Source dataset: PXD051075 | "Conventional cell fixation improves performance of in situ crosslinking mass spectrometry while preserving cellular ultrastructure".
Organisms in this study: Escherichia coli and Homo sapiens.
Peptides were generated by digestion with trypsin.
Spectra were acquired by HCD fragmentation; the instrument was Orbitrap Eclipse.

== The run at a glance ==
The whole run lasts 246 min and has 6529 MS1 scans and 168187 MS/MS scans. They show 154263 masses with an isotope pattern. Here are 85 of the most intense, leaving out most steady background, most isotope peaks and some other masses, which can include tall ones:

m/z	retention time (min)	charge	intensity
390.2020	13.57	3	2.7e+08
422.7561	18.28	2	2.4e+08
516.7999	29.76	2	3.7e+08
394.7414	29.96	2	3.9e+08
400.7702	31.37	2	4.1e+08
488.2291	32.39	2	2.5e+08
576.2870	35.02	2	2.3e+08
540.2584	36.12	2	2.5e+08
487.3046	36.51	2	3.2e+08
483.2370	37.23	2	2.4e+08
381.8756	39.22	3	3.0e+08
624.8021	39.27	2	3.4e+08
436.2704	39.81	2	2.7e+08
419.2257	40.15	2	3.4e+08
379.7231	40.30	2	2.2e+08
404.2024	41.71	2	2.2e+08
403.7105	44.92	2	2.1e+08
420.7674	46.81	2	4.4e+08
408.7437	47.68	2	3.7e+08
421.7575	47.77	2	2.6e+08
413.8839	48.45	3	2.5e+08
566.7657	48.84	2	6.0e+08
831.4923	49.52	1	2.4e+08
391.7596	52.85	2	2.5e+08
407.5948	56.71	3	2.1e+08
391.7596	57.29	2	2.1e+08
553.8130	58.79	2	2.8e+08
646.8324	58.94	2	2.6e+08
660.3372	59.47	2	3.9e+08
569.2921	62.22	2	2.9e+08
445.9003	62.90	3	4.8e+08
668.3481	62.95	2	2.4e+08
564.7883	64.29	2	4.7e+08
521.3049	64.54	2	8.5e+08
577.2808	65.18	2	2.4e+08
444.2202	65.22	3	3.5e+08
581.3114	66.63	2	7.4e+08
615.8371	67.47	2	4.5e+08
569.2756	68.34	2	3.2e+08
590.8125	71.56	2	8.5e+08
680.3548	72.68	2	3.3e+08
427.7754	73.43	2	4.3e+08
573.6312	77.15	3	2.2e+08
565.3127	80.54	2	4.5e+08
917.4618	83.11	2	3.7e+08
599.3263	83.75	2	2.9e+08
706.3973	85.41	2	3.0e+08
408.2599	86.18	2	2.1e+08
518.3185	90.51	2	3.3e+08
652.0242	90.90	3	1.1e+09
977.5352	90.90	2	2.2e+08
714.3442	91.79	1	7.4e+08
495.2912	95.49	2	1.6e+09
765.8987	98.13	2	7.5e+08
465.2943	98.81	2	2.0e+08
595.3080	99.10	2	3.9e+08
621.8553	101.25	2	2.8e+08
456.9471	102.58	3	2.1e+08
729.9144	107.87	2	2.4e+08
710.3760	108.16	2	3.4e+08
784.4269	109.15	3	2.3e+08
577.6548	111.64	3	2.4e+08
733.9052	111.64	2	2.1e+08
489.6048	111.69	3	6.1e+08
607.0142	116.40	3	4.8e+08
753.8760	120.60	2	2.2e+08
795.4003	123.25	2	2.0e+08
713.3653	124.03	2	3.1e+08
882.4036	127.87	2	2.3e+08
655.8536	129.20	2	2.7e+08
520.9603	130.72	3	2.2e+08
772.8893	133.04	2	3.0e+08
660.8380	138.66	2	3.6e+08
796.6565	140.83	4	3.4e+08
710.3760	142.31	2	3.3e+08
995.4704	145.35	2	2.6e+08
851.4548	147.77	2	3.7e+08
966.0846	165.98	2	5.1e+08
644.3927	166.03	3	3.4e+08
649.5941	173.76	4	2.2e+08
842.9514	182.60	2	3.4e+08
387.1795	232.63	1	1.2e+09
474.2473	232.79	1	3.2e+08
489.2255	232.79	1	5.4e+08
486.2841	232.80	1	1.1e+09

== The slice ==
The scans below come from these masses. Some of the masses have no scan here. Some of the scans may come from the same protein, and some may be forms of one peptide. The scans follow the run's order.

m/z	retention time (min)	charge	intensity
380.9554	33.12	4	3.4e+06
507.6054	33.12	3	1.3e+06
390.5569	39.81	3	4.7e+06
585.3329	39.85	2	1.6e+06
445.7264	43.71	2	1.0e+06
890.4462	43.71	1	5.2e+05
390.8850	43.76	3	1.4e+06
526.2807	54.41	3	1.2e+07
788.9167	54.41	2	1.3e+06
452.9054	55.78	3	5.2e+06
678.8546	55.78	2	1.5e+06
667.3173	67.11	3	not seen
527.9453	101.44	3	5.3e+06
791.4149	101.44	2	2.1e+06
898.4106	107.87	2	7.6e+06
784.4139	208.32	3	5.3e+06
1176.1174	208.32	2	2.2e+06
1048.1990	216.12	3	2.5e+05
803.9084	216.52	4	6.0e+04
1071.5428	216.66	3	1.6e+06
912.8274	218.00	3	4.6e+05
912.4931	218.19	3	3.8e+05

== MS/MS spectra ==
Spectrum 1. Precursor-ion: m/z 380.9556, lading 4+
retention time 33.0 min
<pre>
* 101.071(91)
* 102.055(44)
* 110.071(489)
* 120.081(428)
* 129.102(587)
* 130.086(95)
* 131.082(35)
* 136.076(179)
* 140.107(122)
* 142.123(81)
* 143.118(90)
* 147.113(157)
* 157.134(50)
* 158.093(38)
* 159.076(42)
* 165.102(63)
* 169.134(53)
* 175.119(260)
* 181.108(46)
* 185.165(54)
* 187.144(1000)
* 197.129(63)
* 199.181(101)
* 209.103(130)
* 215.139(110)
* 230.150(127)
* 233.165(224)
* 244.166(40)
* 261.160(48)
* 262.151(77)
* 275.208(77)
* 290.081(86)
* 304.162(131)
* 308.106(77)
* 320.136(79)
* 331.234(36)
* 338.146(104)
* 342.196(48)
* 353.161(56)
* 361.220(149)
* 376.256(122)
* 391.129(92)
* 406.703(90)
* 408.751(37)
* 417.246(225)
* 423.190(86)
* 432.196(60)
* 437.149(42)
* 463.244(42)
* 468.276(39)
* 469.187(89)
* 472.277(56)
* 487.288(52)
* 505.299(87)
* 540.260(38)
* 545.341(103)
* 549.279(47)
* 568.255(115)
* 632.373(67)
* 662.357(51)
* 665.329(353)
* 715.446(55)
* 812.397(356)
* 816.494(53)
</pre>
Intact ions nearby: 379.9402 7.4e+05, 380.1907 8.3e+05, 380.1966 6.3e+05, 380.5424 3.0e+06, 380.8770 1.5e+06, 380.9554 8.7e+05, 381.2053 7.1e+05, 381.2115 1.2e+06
Annotation:
mz,ion
110.071,Imm-H
665.329,b(12)-NH3²⁺
175.119,y(1)
417.246,y(3)
304.162,y(2)
209.103,b(2)
568.255,b(5)
338.146,b(3)
545.341,y(4)
469.187,b(4)
423.190,b(8)-H2O²⁺
320.136,b(3)-H2O
432.196,b(8)²⁺
353.161,b(6)²⁺
715.446,y(6)
816.494,y(7)
181.108,a(2)
102.055,Imm-E
468.276,y(8)-H2O²⁺
540.260,a(5)
158.093,y(1)-NH3
408.751,y(7)²⁺
Candidate sequences: {"HAEMVHTGLKLER": "high"}
From: Adenylyl cyclase-associated protein 1 (CAP1, Q01518)

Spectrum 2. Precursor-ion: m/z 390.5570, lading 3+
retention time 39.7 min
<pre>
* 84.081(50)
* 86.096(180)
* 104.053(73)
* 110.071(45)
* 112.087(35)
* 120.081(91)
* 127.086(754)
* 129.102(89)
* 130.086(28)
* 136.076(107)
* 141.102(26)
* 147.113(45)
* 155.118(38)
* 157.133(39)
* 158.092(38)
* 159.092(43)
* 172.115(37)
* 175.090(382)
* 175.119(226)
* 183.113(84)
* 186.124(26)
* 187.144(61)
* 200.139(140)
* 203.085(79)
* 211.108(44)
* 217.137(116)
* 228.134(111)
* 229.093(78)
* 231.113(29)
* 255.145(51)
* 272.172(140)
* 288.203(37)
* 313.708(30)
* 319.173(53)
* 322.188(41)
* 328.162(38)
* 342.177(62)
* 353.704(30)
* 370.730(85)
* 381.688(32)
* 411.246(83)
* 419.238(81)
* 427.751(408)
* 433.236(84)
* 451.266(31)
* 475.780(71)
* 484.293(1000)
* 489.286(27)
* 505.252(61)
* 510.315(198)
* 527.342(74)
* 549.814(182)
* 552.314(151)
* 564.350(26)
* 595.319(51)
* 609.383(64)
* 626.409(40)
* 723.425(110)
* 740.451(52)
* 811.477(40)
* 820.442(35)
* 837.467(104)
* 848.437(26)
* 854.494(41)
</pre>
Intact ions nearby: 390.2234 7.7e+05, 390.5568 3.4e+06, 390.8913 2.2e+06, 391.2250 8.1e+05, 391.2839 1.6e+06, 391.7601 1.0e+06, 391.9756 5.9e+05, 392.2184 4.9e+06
Annotation:
mz,ion
484.293,y(8)²⁺
427.751,y(7)²⁺
175.090,a(2)
175.119,y(1)
510.315,y(4)-NH3
549.814,y(9)²⁺
86.096,Imm-L/I
200.139,internal LN-CO
272.172,y(2)
228.134,internal LN
723.425,y(6)-NH3
837.467,y(7)-NH3
370.730,y(6)²⁺
411.246,y(3)-NH3
419.238,y(7)-NH3²⁺
203.085,b(2)
229.093,internal NN
527.342,y(4)
104.053,Imm-M
475.780,y(8)-NH3²⁺
609.383,y(5)-NH3
342.177,internal LNN
740.451,y(6)
255.145,y(2)-NH3
854.494,y(7)
626.409,y(5)
158.092,y(1)-NH3
328.162,internal NNV
112.087,Imm-R-NH3
313.708,y(5)²⁺
Candidate sequences: {"AMLNNVVRPR": "high"}
From: Isoform 3 of Protein HTATIP2 (HTATIP2, Q9BUP3-3) (or a close relative)

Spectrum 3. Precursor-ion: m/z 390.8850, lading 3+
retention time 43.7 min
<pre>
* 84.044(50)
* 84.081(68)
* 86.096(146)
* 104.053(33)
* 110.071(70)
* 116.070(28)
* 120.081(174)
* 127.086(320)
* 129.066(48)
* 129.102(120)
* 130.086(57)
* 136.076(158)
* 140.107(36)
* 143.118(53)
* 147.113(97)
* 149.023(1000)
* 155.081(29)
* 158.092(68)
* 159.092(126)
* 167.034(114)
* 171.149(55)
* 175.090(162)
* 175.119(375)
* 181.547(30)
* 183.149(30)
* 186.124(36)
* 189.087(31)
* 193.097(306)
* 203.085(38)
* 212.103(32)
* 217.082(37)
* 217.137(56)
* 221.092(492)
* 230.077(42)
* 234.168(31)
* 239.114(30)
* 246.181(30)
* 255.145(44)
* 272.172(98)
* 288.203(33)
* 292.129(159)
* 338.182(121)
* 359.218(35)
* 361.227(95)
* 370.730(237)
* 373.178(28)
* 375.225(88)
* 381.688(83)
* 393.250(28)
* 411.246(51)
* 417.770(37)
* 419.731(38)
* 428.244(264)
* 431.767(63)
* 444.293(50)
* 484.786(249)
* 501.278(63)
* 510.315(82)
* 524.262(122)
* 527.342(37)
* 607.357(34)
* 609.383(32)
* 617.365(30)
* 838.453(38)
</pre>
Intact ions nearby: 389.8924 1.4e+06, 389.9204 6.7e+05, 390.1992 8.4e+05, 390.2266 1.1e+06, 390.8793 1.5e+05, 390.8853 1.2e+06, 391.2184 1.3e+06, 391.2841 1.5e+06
Relative to scan 2, the neutral mass is about 0.98 Da heavier. Shared peaks include scan 2's b(2), y(1), y(2), y(4) and y(6)²⁺. Shifted by that mass, divided by the ion's charge: scan 2's y(7)²⁺ to 428.244, y(8)²⁺ to 484.786.
Annotation:
mz,ion
175.119,y(1)
428.244,y(7)²⁺
484.786,y(8)²⁺
370.730,y(6)²⁺
175.090,a(2)
86.096,Imm-L/I
272.172,y(2)
510.315,y(4)-NH3
158.092,y(1)-NH3
411.246,y(3)-NH3
255.145,y(2)-NH3
419.731,y(7)-NH3²⁺
203.085,b(2)
838.453,y(7)-NH3
527.342,y(4)
104.053,Imm-M
609.383,y(5)-NH3
Candidate sequences: {"AMLN[+0.9840]NVVRPR": "fairly high"}
From: Isoform 3 of Protein HTATIP2 (HTATIP2, Q9BUP3-3) (or a close relative)

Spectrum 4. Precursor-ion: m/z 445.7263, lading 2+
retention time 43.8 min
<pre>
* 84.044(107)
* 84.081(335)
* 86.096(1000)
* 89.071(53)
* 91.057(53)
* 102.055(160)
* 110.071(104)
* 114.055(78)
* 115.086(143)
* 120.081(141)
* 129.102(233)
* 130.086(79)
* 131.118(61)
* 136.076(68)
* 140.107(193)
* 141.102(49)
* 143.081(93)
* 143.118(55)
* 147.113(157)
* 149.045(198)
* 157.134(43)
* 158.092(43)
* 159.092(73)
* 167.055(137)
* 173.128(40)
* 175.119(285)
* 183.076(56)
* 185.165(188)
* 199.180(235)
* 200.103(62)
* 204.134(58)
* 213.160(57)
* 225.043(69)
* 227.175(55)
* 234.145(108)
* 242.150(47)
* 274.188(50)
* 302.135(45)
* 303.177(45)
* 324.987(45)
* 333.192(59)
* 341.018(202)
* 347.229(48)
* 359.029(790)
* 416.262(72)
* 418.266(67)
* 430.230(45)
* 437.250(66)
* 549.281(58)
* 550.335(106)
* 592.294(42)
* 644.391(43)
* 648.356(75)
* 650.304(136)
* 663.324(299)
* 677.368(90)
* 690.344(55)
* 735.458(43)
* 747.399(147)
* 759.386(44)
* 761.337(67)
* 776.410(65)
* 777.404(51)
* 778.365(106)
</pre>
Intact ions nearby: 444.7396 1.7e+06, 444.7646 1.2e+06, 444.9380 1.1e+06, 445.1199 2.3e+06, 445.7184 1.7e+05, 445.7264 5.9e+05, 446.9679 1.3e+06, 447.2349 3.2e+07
Annotation:
mz,ion
86.096,Imm-L/I
84.081,Imm-K-NH3
129.102,y(1)-H2O
102.055,Imm-E
147.113,y(1)
234.145,y(2)
84.044,Imm-E-H2O
130.086,y(1)-NH3
114.055,b(1)
648.356,y(6)
418.266,y(4)
777.404,y(7)
347.229,y(3)
302.135,internal TEA
759.386,y(7)-H2O
Candidate sequences: {"[+42.0106]-AETEALSK": "high"}
From: Isoform 3 of Protein HTATIP2 (HTATIP2, Q9BUP3-3) (or a close relative)

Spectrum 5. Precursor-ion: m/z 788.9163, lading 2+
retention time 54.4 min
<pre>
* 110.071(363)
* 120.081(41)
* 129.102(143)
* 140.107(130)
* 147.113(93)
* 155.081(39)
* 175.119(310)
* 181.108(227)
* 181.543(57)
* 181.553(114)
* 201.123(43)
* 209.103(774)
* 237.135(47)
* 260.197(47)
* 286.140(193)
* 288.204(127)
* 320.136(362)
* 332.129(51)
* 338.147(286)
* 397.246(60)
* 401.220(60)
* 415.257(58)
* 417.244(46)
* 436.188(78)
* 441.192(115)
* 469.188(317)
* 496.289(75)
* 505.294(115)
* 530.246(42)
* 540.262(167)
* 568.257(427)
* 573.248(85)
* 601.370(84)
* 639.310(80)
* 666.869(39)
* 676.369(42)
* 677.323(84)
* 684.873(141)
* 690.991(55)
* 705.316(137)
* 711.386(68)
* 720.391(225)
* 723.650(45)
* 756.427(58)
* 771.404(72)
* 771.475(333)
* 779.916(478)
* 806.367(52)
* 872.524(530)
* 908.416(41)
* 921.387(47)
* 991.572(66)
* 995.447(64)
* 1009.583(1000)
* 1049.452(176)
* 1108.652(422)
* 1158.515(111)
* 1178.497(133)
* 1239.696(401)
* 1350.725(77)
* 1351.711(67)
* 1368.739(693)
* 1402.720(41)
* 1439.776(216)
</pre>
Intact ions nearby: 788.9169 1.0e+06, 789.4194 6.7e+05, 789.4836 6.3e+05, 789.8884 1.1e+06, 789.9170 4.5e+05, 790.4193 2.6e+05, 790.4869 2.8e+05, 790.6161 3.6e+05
Compared with scan 1, the neutral mass is about 56.02 Da heavier. The peaks in common include scan 1's b(2), b(3), b(4), b(5), y(1) and y(3). Moved by the same mass: scan 1's y(4) to 601.370, y(6) to 771.475, y(7) to 872.524.
Annotation:
mz,ion
1009.583,y(8)
209.103,b(2)
1368.739,y(11)
872.524,y(7)
779.916,parent-H2O²⁺
568.257,b(5)
1108.652,y(9)
1239.696,y(10)
110.071,Imm-H
320.136,b(3)-H2O
771.475,y(6)
469.188,b(4)
175.119,y(1)
338.147,b(3)
181.108,a(2)
720.391,y(12)²⁺
1439.776,y(12)
540.262,a(5)
684.873,y(11)²⁺
705.316,b(6)
441.192,a(4)
505.294,y(8)²⁺
601.370,y(4)
677.323,a(6)
1350.725,y(11)-H2O
496.289,y(8)-H2O²⁺
711.386,y(12)-H2O²⁺
1351.711,y(11)-NH3
991.572,y(8)-H2O
806.367,b(7)
332.129,internal AEM
237.135,internal VH
417.244,y(3)
1402.720,b(12)
Candidate sequences: {"HAEMVHTGLK[+56.0262]LER": "fairly high"}
From: Adenylyl cyclase-associated protein 1 (CAP1, Q01518)

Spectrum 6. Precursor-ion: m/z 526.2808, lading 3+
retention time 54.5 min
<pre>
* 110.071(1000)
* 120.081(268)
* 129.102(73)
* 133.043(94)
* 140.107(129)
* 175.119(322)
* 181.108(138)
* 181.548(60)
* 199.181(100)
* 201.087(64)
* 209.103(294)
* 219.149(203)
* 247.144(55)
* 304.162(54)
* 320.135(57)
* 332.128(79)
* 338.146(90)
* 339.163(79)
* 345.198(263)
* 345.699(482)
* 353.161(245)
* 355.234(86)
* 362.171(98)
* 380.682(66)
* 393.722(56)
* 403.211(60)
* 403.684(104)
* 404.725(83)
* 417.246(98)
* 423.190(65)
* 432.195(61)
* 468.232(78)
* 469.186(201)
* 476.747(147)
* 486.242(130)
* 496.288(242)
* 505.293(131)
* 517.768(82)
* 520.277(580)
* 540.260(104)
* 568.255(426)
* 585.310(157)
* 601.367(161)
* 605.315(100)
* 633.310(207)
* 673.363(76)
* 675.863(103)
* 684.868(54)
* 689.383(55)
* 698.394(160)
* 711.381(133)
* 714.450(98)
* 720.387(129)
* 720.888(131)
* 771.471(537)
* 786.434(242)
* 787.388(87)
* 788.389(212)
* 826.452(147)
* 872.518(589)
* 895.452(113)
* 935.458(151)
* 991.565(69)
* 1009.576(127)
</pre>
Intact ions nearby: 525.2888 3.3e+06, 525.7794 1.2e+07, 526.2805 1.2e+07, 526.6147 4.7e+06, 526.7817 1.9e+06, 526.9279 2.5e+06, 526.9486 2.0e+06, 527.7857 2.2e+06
Same neutral mass as scan 5, at another charge and at about the same time. Recurring here: that scan's y(3), y(4), y(6), y(7), y(8), y(8)²⁺, y(11)²⁺ and y(12)²⁺.
Annotation:
mz,ion
110.071,Imm-H
872.518,y(7)
520.277,parent-H2O³⁺
771.471,y(6)
568.255,b(5)
175.119,y(1)
209.103,b(2)
353.161,b(6)²⁺
496.288,y(8)-H2O²⁺
469.186,b(4)
601.367,y(4)
181.108,a(2)
711.381,y(12)-H2O²⁺
720.888,y(12)²⁺+i
505.293,y(8)²⁺
720.387,y(12)²⁺
1009.576,y(8)
403.684,b(7)²⁺
540.260,a(5)
675.863,y(11)-H2O²⁺
417.246,y(3)
714.450,y(5)
338.146,b(3)
355.234,internal GLK[+56.0262]
332.128,internal AEM
991.565,y(8)-H2O
423.190,b(8)-H2O²⁺
201.087,internal AE
432.195,b(8)²⁺
320.135,b(3)-H2O
684.868,y(11)²⁺
304.162,y(2)
Candidate sequences: {"HAEMVHTGLK[+56.0262]LER": "fairly high"}
From: Adenylyl cyclase-associated protein 1 (CAP1, Q01518)

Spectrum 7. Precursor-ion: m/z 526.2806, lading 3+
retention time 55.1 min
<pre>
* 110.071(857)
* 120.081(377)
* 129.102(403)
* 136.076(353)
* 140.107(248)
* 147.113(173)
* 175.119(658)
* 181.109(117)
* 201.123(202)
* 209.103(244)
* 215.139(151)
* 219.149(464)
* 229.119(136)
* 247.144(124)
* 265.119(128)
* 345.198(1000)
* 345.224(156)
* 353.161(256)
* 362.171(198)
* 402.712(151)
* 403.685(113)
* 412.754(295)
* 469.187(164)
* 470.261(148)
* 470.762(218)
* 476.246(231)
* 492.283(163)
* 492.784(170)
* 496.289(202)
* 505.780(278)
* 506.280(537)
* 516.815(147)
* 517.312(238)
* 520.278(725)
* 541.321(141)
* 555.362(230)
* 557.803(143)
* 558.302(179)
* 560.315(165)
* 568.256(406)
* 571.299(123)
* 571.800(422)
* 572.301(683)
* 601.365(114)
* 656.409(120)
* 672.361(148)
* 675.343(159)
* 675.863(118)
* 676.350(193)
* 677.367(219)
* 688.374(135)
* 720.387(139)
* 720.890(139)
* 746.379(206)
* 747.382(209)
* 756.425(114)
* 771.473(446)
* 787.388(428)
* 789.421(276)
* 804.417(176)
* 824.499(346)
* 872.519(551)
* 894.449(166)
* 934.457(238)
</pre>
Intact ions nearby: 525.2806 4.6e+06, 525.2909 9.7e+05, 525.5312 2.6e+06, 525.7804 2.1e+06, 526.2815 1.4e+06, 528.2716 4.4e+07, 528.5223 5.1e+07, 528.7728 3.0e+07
The same precursor as scan 6. Recurring here: scan 6's b(5), b(6)²⁺, b(7)²⁺, y(1), y(4), y(6), y(7) and y(12)²⁺.
Annotation:
mz,ion
110.071,Imm-H
520.278,parent-H2O³⁺
175.119,y(1)
872.519,y(7)
771.473,y(6)
568.256,b(5)
353.161,b(6)²⁺
209.103,b(2)
496.289,y(8)-H2O²⁺
676.350,y(11)-NH3²⁺
469.187,b(4)
720.387,y(12)²⁺
720.890,y(12)²⁺+i
675.863,y(11)-H2O²⁺
181.109,a(2)
601.365,y(4)
403.685,b(7)²⁺
Candidate sequences: {"HAEMVHTGLK[+56.0262]LER": "fairly high"}
From: Adenylyl cyclase-associated protein 1 (CAP1, Q01518)

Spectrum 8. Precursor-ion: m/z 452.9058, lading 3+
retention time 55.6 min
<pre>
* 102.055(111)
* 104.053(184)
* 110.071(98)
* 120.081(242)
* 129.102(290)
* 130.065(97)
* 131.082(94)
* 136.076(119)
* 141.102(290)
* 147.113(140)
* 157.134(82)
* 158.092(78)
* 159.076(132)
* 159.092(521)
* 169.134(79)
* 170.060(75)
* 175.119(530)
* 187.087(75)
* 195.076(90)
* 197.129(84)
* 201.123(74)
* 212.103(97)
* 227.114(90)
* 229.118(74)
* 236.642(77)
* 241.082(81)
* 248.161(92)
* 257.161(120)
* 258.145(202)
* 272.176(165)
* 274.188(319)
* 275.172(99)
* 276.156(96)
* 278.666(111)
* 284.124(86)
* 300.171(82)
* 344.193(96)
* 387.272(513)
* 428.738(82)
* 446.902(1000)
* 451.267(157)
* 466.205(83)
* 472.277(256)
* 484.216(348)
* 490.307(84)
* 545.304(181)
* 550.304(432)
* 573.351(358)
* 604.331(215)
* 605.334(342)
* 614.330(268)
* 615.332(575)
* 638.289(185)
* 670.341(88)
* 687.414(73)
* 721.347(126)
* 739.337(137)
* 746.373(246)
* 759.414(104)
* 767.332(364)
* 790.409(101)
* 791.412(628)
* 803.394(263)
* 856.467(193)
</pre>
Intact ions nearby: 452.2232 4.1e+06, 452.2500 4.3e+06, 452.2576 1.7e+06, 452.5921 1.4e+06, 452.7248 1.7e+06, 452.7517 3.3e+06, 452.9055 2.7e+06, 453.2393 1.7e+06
Annotation:
mz,ion
446.902,parent-H2O³⁺
175.119,y(1)
159.092,Imm-W
387.272,y(3)
550.304,y(9)²⁺
767.332,b(7)-NH3
573.351,y(4)
484.216,b(4)-NH3
274.188,y(2)
856.467,y(7)
638.289,b(6)-NH3
272.176,internal WL-CO
257.161,y(2)-NH3
102.055,Imm-E
278.666,y(4)-NH3²⁺
759.414,y(6)
284.124,internal PGE
300.171,internal WL
428.738,y(7)²⁺
241.082,b(2)-NH3
158.092,y(1)-NH3
Candidate sequences: {"QESRPGEWLVR": "high"}
From: Isoform 3 of Protein HTATIP2 (HTATIP2, Q9BUP3-3) (or a close relative)

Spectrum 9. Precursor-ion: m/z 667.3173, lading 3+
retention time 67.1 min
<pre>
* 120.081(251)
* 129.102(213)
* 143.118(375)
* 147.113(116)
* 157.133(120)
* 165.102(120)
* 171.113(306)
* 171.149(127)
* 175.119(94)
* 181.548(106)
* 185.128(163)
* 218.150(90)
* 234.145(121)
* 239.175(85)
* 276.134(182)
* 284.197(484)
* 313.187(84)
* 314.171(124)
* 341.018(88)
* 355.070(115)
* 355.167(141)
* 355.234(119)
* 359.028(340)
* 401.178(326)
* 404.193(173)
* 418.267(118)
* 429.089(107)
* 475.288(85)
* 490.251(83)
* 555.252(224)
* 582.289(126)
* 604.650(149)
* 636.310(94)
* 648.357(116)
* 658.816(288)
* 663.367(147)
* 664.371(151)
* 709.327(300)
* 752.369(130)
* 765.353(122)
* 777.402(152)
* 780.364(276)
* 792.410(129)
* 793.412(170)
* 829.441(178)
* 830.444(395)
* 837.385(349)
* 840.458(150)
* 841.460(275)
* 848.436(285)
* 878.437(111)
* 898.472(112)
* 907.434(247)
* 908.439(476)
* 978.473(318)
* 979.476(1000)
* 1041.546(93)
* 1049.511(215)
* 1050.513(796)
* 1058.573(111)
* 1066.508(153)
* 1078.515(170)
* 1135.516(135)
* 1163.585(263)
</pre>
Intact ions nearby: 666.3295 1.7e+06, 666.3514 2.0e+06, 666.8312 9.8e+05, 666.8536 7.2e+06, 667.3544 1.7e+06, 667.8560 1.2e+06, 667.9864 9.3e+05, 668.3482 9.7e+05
Relative to scan 4, this peptide measures about 1109.49 Da heavier. Shared peaks include scan 4's y(1), y(2), y(4), y(6) and y(7).
Annotation:
mz,ion
979.476,y(9)
837.385,b(9)
401.178,b(3)
709.327,b(7)
848.436,y(8)
780.364,b(8)
555.252,b(5)
129.102,y(1)-H2O
1066.508,y(10)
777.402,y(7)
355.167,b(7)²⁺
752.369,a(8)
582.289,y(11)²⁺
314.171,internal EAL
234.145,y(2)
418.267,y(4)
648.357,y(6)
147.113,y(1)
Candidate sequences: {"REDPGPGAGPSMAETEALSK": "high"}
From: Isoform 3 of Protein HTATIP2 (HTATIP2, Q9BUP3-3)
Further peaks fit a co-eluting peptide: GILAADESTGSIAK (2+), giving b(2) 171.113, y(2) 218.150, b(3) 284.197, b(4) 355.234, y(5) 475.288, y(7) 663.367, y(8) 792.410, y(9) 907.434, y(10) 978.473, y(11) 1049.511

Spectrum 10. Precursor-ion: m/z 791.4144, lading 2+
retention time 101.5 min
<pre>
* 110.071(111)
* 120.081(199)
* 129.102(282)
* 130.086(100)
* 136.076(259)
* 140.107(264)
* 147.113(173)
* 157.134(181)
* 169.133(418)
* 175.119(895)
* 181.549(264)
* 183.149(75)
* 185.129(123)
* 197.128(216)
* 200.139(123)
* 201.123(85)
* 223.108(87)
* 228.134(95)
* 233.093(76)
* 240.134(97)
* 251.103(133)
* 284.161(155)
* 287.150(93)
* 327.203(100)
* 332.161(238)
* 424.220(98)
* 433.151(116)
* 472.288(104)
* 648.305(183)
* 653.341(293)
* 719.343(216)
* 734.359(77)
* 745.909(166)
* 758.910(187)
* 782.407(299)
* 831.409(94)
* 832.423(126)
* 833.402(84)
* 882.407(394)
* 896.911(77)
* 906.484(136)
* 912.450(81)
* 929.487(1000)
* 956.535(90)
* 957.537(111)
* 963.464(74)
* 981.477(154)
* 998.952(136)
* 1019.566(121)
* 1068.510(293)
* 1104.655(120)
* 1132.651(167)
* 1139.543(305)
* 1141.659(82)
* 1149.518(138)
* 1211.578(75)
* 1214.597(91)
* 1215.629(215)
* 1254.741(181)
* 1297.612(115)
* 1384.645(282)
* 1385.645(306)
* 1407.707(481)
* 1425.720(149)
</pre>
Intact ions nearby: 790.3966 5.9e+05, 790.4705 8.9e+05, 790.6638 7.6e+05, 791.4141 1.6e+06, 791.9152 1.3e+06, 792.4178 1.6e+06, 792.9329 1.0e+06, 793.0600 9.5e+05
Annotation:
mz,ion
929.487,y(8)
175.119,y(1)
1407.707,b(12)
782.407,parent-H2O²⁺
653.341,b(5)
136.076,Imm-Y
332.161,b(3)-H2O
1215.629,y(10)-NH3
120.081,Imm-F
1132.651,b(10)
906.484,b(8)
251.103,b(2)
1019.566,b(9)
1104.655,a(10)
433.151,y(3)-NH3
223.108,a(2)
233.093,b(2)-H2O
Candidate sequences: {"YSVFRPGVLLC[+57.0215]DR": "high"}
From: Isoform 3 of Protein HTATIP2 (HTATIP2, Q9BUP3-3) (or a close relative)

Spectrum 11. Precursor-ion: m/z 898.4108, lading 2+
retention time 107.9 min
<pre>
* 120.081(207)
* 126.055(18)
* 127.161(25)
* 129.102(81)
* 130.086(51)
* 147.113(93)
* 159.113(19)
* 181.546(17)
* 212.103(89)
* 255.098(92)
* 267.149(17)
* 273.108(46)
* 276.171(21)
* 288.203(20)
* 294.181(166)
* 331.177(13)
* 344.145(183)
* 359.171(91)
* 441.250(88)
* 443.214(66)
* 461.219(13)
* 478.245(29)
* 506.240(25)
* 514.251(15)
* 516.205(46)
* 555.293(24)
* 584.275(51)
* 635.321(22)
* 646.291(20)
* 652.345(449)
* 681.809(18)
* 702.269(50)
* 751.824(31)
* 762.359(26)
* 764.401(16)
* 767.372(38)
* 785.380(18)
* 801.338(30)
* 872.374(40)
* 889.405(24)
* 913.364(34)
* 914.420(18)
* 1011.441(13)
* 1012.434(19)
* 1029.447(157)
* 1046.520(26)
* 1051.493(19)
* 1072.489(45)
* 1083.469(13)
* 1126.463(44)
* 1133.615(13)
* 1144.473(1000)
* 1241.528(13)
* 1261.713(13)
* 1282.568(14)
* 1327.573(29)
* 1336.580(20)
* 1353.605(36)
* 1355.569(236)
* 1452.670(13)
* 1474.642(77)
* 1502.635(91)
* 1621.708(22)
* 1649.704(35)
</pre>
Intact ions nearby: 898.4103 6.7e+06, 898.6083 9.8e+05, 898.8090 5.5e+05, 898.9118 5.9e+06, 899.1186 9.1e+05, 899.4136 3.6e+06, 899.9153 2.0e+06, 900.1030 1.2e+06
Annotation: none made
Candidate sequences: unknown

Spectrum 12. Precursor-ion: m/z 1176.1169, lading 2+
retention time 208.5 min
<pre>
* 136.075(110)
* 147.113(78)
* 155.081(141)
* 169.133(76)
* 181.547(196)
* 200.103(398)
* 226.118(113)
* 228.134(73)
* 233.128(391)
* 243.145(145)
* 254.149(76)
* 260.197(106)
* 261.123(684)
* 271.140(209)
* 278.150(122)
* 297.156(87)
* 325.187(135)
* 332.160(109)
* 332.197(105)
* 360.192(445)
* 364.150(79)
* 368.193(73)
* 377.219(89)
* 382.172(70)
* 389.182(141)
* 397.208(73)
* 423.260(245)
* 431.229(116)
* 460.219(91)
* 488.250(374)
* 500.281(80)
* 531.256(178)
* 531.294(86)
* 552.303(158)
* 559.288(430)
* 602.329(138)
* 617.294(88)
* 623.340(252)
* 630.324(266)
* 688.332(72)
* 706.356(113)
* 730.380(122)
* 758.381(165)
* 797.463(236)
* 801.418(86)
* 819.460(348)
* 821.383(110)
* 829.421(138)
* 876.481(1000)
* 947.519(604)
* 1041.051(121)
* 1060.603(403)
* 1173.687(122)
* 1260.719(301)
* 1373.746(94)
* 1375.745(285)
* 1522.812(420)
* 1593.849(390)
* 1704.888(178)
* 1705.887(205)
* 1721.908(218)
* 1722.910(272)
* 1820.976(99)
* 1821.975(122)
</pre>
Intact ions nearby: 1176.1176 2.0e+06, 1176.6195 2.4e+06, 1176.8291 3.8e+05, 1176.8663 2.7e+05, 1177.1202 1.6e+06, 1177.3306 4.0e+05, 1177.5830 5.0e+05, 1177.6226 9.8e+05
Annotation:
mz,ion
876.481,y(8)
261.123,internal PY
947.519,y(9)
360.192,internal PYV
559.288,internal PYVQA
1522.812,y(14)
1060.603,y(10)
200.103,b(3)
233.128,internal PY-CO
1593.849,y(15)
488.250,internal PYVQ
819.460,y(7)
1260.719,y(12)
1375.745,y(13)
1722.910,y(16)+i
630.324,b(7)
623.340,y(5)
423.260,y(3)
1721.908,y(16)
271.140,b(4)
1705.887,y(16)-NH3+i
1704.888,y(16)-NH3
531.256,b(6)
758.381,b(8)
552.303,y(4)
243.145,a(4)
155.081,internal GP
829.421,b(9)
602.329,a(7)
325.187,internal AGPV
1173.687,y(11)
1821.975,y(17)+i
1041.051,y(19)²⁺
431.229,internal APYV
226.118,internal AGP
706.356,internal PYVQAF
136.075,Imm-Y
332.160,internal APY
260.197,y(2)
1820.976,y(17)
297.156,internal GAAP
364.150,internal AEY
147.113,y(1)
254.149,internal GPV
228.134,internal VQ
368.193,b(5)
397.208,internal PVAE
Candidate sequences: {"AGAAPYVQAFDSLLAGPVAEYLK": "high"}
From: Adenylyl cyclase-associated protein 1 (CAP1, Q01518)

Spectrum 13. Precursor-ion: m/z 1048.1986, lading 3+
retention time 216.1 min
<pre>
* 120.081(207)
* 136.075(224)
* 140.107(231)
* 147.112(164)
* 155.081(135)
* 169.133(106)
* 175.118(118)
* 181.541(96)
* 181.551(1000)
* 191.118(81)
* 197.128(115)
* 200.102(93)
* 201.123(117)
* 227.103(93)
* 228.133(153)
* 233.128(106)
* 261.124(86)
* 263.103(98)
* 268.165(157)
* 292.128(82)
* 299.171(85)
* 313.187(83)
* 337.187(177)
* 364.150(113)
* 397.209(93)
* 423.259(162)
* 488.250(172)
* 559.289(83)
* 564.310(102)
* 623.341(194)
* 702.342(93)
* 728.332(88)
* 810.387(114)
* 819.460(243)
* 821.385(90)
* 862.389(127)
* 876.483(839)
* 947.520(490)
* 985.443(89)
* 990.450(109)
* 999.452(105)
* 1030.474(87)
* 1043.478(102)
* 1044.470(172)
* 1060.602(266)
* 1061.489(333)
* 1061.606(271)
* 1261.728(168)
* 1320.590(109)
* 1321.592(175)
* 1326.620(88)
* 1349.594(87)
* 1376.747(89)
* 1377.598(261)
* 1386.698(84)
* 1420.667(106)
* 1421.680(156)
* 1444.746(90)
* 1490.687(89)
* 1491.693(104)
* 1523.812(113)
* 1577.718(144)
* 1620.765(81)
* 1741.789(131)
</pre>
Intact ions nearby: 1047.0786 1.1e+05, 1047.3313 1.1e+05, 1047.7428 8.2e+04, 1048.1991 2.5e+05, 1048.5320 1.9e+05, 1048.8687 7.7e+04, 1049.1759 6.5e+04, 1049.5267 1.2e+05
Annotation:
mz,ion
876.483,y(8)
947.520,y(9)
1061.489,b(11)
1061.606,y(10)+i
1060.602,y(10)
819.460,y(7)
136.075,Imm-Y
120.081,Imm-F
623.341,y(5)
1321.592,b(13)
1044.470,b(11)-NH3
488.250,internal PYVQ
147.112,y(1)
423.259,y(3)
268.165,internal PVA
1421.680,b(14)+i
862.389,b(8)
810.387,b(16)²⁺
364.150,internal AEY
990.450,b(10)
1420.667,b(14)
1043.478,b(11)-H2O
200.102,internal GAA
397.209,internal PVAE
299.171,internal VQA
313.187,internal K[+56.0262]GA
559.289,internal PYVQA
292.128,b(3)
Candidate sequences: {"GYADSPSK[+56.0262]GAAPYVQAFDSLLAGPVAEYLK at M+1": "low"}
From: a variant or close relative of Adenylyl cyclase-associated protein 1 (CAP1, Q01518), if the peptide is right

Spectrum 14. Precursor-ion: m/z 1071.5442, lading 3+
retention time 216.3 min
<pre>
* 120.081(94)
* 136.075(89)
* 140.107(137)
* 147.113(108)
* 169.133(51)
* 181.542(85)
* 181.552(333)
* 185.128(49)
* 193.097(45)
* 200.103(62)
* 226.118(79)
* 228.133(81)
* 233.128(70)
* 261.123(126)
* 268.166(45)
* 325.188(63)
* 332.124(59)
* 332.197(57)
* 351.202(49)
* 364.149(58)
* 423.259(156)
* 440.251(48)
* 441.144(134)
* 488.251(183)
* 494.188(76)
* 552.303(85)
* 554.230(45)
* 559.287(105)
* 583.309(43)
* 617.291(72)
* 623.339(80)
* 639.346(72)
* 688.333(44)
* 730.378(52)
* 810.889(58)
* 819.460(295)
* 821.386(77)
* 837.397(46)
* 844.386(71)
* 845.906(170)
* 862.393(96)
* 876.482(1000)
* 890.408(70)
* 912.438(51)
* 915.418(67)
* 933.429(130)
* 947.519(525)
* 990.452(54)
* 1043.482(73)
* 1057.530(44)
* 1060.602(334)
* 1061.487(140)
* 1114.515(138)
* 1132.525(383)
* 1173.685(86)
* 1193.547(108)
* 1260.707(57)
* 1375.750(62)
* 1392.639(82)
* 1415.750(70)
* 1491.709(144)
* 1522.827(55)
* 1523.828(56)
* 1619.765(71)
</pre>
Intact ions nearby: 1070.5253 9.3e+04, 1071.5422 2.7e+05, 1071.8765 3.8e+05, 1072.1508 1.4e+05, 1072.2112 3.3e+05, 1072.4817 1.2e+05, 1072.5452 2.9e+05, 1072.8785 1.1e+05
Relative to scan 12, this peptide measures about 861.39 Da heavier. Shared peaks include that scan's y(5), y(7), y(8), y(9), y(10), y(11), y(12) and y(13). Moved by the same mass: that scan's b(3) to 1061.487 (b(11) here), b(4) to 1132.525 (b(12) here), b(6) to 1392.639 (b(14) here), b(7) to 1491.709 (b(15) here), b(8) to 1619.765 (b(16) here).
Annotation:
mz,ion
876.482,y(8)
947.519,y(9)
1132.525,b(12)
1060.602,y(10)
819.460,y(7)
488.251,internal PYVQ
845.906,b(17)²⁺
423.259,y(3)
1491.709,b(15)
1061.487,b(11)
1114.515,b(12)-H2O
933.429,b(9)
261.123,internal PY
147.113,y(1)
559.287,internal PYVQA
862.393,b(8)
120.081,Imm-F
136.075,Imm-Y
1173.685,y(11)
552.303,y(4)
1392.639,b(14)
228.133,internal VQ
623.339,y(5)
226.118,internal AGP
494.188,b(5)
1043.482,b(11)-H2O
844.386,b(8)-H2O
1619.765,b(16)
233.128,internal PY-CO
915.418,b(9)-H2O
325.188,internal AGPV
1375.750,y(13)
200.103,internal QA
364.149,internal AEY
1260.707,y(12)
990.452,b(10)
185.128,internal LA
440.251,internal PSK[+56.0262]A
837.397,b(17)-NH3²⁺
268.166,internal PVA
193.097,a(2)
Candidate sequences: {"GYADSPSK[+56.0262]AGAAPYVQAFDSLLAGPVAEYLK": "low"}
From: Adenylyl cyclase-associated protein 1 (CAP1, Q01518), if the peptide is right

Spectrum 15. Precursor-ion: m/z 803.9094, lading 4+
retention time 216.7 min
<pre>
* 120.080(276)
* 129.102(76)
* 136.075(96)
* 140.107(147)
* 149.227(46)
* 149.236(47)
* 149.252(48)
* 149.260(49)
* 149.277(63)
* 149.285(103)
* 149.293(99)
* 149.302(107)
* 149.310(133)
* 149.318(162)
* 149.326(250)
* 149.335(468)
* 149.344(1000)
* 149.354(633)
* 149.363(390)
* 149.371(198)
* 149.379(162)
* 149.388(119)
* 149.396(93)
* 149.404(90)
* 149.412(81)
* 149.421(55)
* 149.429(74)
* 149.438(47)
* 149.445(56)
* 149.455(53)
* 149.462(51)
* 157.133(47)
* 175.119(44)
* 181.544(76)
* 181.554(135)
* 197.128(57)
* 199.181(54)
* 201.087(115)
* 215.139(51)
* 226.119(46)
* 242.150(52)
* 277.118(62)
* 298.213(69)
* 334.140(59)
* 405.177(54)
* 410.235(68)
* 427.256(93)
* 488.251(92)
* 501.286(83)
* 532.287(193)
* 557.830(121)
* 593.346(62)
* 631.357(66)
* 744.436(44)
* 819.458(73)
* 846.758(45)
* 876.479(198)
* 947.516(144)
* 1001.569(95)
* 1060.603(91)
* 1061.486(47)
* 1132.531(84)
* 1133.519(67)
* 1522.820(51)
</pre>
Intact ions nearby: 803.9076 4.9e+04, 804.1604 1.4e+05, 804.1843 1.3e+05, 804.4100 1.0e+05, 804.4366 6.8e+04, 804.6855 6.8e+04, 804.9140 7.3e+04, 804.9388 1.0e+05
Annotation: none made
Candidate sequences: no peptide assigned

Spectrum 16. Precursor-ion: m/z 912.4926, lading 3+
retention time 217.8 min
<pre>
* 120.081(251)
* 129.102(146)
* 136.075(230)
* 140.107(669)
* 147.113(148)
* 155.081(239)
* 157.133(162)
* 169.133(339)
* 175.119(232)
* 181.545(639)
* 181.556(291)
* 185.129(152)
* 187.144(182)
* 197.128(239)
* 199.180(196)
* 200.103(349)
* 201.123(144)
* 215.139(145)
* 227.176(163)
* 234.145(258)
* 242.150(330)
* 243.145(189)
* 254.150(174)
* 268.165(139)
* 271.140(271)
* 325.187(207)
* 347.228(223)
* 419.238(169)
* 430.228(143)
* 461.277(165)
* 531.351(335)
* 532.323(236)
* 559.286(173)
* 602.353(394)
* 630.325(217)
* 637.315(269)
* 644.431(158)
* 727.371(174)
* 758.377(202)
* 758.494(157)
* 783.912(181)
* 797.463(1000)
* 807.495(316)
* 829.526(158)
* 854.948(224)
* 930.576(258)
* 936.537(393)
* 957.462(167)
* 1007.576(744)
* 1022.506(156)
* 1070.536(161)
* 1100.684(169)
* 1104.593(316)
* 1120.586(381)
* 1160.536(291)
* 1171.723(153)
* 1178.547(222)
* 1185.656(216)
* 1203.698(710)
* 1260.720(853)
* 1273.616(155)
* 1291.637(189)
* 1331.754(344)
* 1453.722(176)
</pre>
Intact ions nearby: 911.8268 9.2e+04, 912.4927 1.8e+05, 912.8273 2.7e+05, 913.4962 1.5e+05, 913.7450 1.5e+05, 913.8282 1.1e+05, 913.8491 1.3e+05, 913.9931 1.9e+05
Relative to scan 12, the neutral mass is about 384.24 Da heavier. Shared peaks include scan 12's b(3), b(4), b(7), b(8) and y(1). Shifted by that mass: that scan's y(2) to 644.431 (y(5) here), y(3) to 807.495 (y(6) here), y(4) to 936.537 (y(7) here), y(5) to 1007.576 (y(8) here), y(7) to 1203.698 (y(10) here).
Annotation:
mz,ion
1260.720,y(11)
1007.576,y(8)
1203.698,y(10)
602.353,y(10)²⁺
936.537,y(7)
200.103,b(3)
1331.754,y(12)
169.133,internal PV-CO
531.351,y(4)
242.150,internal LAG
807.495,y(6)
1160.536,b(12)-H2O
271.140,b(4)
234.145,y(2)
120.081,Imm-F
155.081,internal GP
197.128,internal PV
136.075,Imm-Y
347.228,y(3)
1178.547,b(12)
630.325,b(7)
325.187,internal AGPV
758.377,b(8)
199.180,internal LL-CO
1291.637,b(13)
243.145,a(4)
254.150,internal GPV
559.286,internal PYVQA
461.277,internal YLK[+56.0262]
227.176,internal LL
157.133,internal LA-CO
644.431,y(5)
1273.616,b(13)-H2O
185.129,internal LA
147.113,y(1)
129.102,y(1)-H2O
201.123,internal SL
268.165,internal PVA
Candidate sequences: {"AGAAPYVQAFDSLLAGPVAEYLK[+56.0262]ISK": "fairly high"}
From: Adenylyl cyclase-associated protein 1 (CAP1, Q01518)

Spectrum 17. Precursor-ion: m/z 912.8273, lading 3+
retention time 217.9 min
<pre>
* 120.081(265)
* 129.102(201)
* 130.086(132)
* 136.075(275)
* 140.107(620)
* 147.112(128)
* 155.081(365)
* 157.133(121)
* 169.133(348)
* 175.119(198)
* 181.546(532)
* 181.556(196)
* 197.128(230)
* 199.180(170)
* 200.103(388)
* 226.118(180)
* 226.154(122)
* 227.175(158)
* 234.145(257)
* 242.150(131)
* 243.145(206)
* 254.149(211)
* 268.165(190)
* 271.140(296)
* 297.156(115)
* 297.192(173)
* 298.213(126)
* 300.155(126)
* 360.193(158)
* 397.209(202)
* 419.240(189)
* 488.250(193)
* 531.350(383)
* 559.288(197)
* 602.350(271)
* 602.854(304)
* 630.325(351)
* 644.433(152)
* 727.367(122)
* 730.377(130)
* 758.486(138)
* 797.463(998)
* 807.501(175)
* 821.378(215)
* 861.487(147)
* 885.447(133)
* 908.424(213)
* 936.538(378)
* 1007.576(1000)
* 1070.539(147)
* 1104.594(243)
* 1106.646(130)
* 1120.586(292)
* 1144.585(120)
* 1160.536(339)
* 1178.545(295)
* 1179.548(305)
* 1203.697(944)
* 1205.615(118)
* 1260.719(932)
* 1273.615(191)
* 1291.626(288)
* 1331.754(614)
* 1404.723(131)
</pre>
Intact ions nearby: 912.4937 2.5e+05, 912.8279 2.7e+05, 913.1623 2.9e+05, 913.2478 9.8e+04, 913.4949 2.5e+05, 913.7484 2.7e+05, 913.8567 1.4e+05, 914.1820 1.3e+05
Annotation:
mz,ion
1007.576,y(8)
1203.697,y(10)
1260.719,y(11)
1331.754,y(12)
200.103,b(3)
531.350,y(4)
936.538,y(7)
155.081,internal GP
630.325,b(7)
169.133,internal PV-CO
1160.536,b(12)-H2O
1179.548,b(12)+i
602.854,y(10)²⁺+i
271.140,b(4)
1178.545,b(12)
1291.626,b(13)
136.075,Imm-Y
602.350,y(10)²⁺
120.081,Imm-F
234.145,y(2)
197.128,internal PV
254.149,internal GPV
243.145,a(4)
397.209,internal PVAE
129.102,y(1)-H2O
559.288,internal PYVQA
488.250,internal PYVQ
1273.615,b(13)-H2O
268.165,internal PVA
226.118,internal AGP
807.501,y(6)
199.180,internal LL-CO
227.175,internal LL
360.193,internal PYV
644.433,y(5)
130.086,y(1)-NH3
242.150,internal LAG
1404.723,b(14)
1106.646,y(9)
147.112,y(1)
300.155,internal VAE
298.213,internal LK[+56.0262]
297.156,internal GAAP
Candidate sequences: {"AGAAPYVQAFDSLLAGPVAEYLK[+56.0262]ISK at M+1": "fairly high"}
From: Adenylyl cyclase-associated protein 1 (CAP1, Q01518)

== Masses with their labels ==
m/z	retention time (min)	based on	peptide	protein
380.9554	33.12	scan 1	HAEMVHTGLKLER	CAP1
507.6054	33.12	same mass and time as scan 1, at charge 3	HAEMVHTGLKLER	CAP1
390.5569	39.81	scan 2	AMLNNVVRPR	HTATIP2 (or a close relative)
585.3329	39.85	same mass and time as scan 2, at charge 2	AMLNNVVRPR	HTATIP2 (or a close relative)
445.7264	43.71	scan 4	[+42.0106]-AETEALSK	HTATIP2 (or a close relative)
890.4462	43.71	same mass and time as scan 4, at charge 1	[+42.0106]-AETEALSK	HTATIP2 (or a close relative)
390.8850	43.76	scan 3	AMLN[+0.9840]NVVRPR	HTATIP2 (or a close relative)
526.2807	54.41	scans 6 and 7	HAEMVHTGLK[+56.0262]LER	CAP1
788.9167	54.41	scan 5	HAEMVHTGLK[+56.0262]LER	CAP1
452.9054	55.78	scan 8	QESRPGEWLVR	HTATIP2 (or a close relative)
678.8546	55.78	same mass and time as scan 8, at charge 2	QESRPGEWLVR	HTATIP2 (or a close relative)
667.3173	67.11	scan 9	REDPGPGAGPSMAETEALSK	HTATIP2
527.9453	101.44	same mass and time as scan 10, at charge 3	YSVFRPGVLLC[+57.0215]DR	HTATIP2 (or a close relative)
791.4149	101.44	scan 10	YSVFRPGVLLC[+57.0215]DR	HTATIP2 (or a close relative)
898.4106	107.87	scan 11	unknown	-
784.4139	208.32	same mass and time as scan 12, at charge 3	AGAAPYVQAFDSLLAGPVAEYLK	CAP1
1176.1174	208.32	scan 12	AGAAPYVQAFDSLLAGPVAEYLK	CAP1
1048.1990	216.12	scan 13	GYADSPSK[+56.0262]GAAPYVQAFDSLLAGPVAEYLK at M+1 (only a guess)	a variant or close relative of CAP1, if the peptide is right
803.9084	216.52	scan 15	unknown	-
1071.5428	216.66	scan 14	GYADSPSK[+56.0262]AGAAPYVQAFDSLLAGPVAEYLK (uncertain)	CAP1, if the peptide is right
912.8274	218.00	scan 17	AGAAPYVQAFDSLLAGPVAEYLK[+56.0262]ISK at M+1	CAP1
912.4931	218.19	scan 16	AGAAPYVQAFDSLLAGPVAEYLK[+56.0262]ISK	CAP1

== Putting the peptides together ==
- Scans 1, 5, 6, 7, 12, 16 and 17: 3 peptides of Adenylyl cyclase-associated protein 1 (CAP1, Q01518). These scans cover residues 38-63 and 72-84 of its 475 residues. Scans 13 and 14 may belong here too.
- Scans 2, 3, 4, 8, 9 and 10: 5 peptides of Isoform 3 of Protein HTATIP2 (HTATIP2, Q9BUP3-3). These scans cover residues 24-43, 196-219 and 243-252 of its 276 residues. 4 of the peptides could also come from a close relative.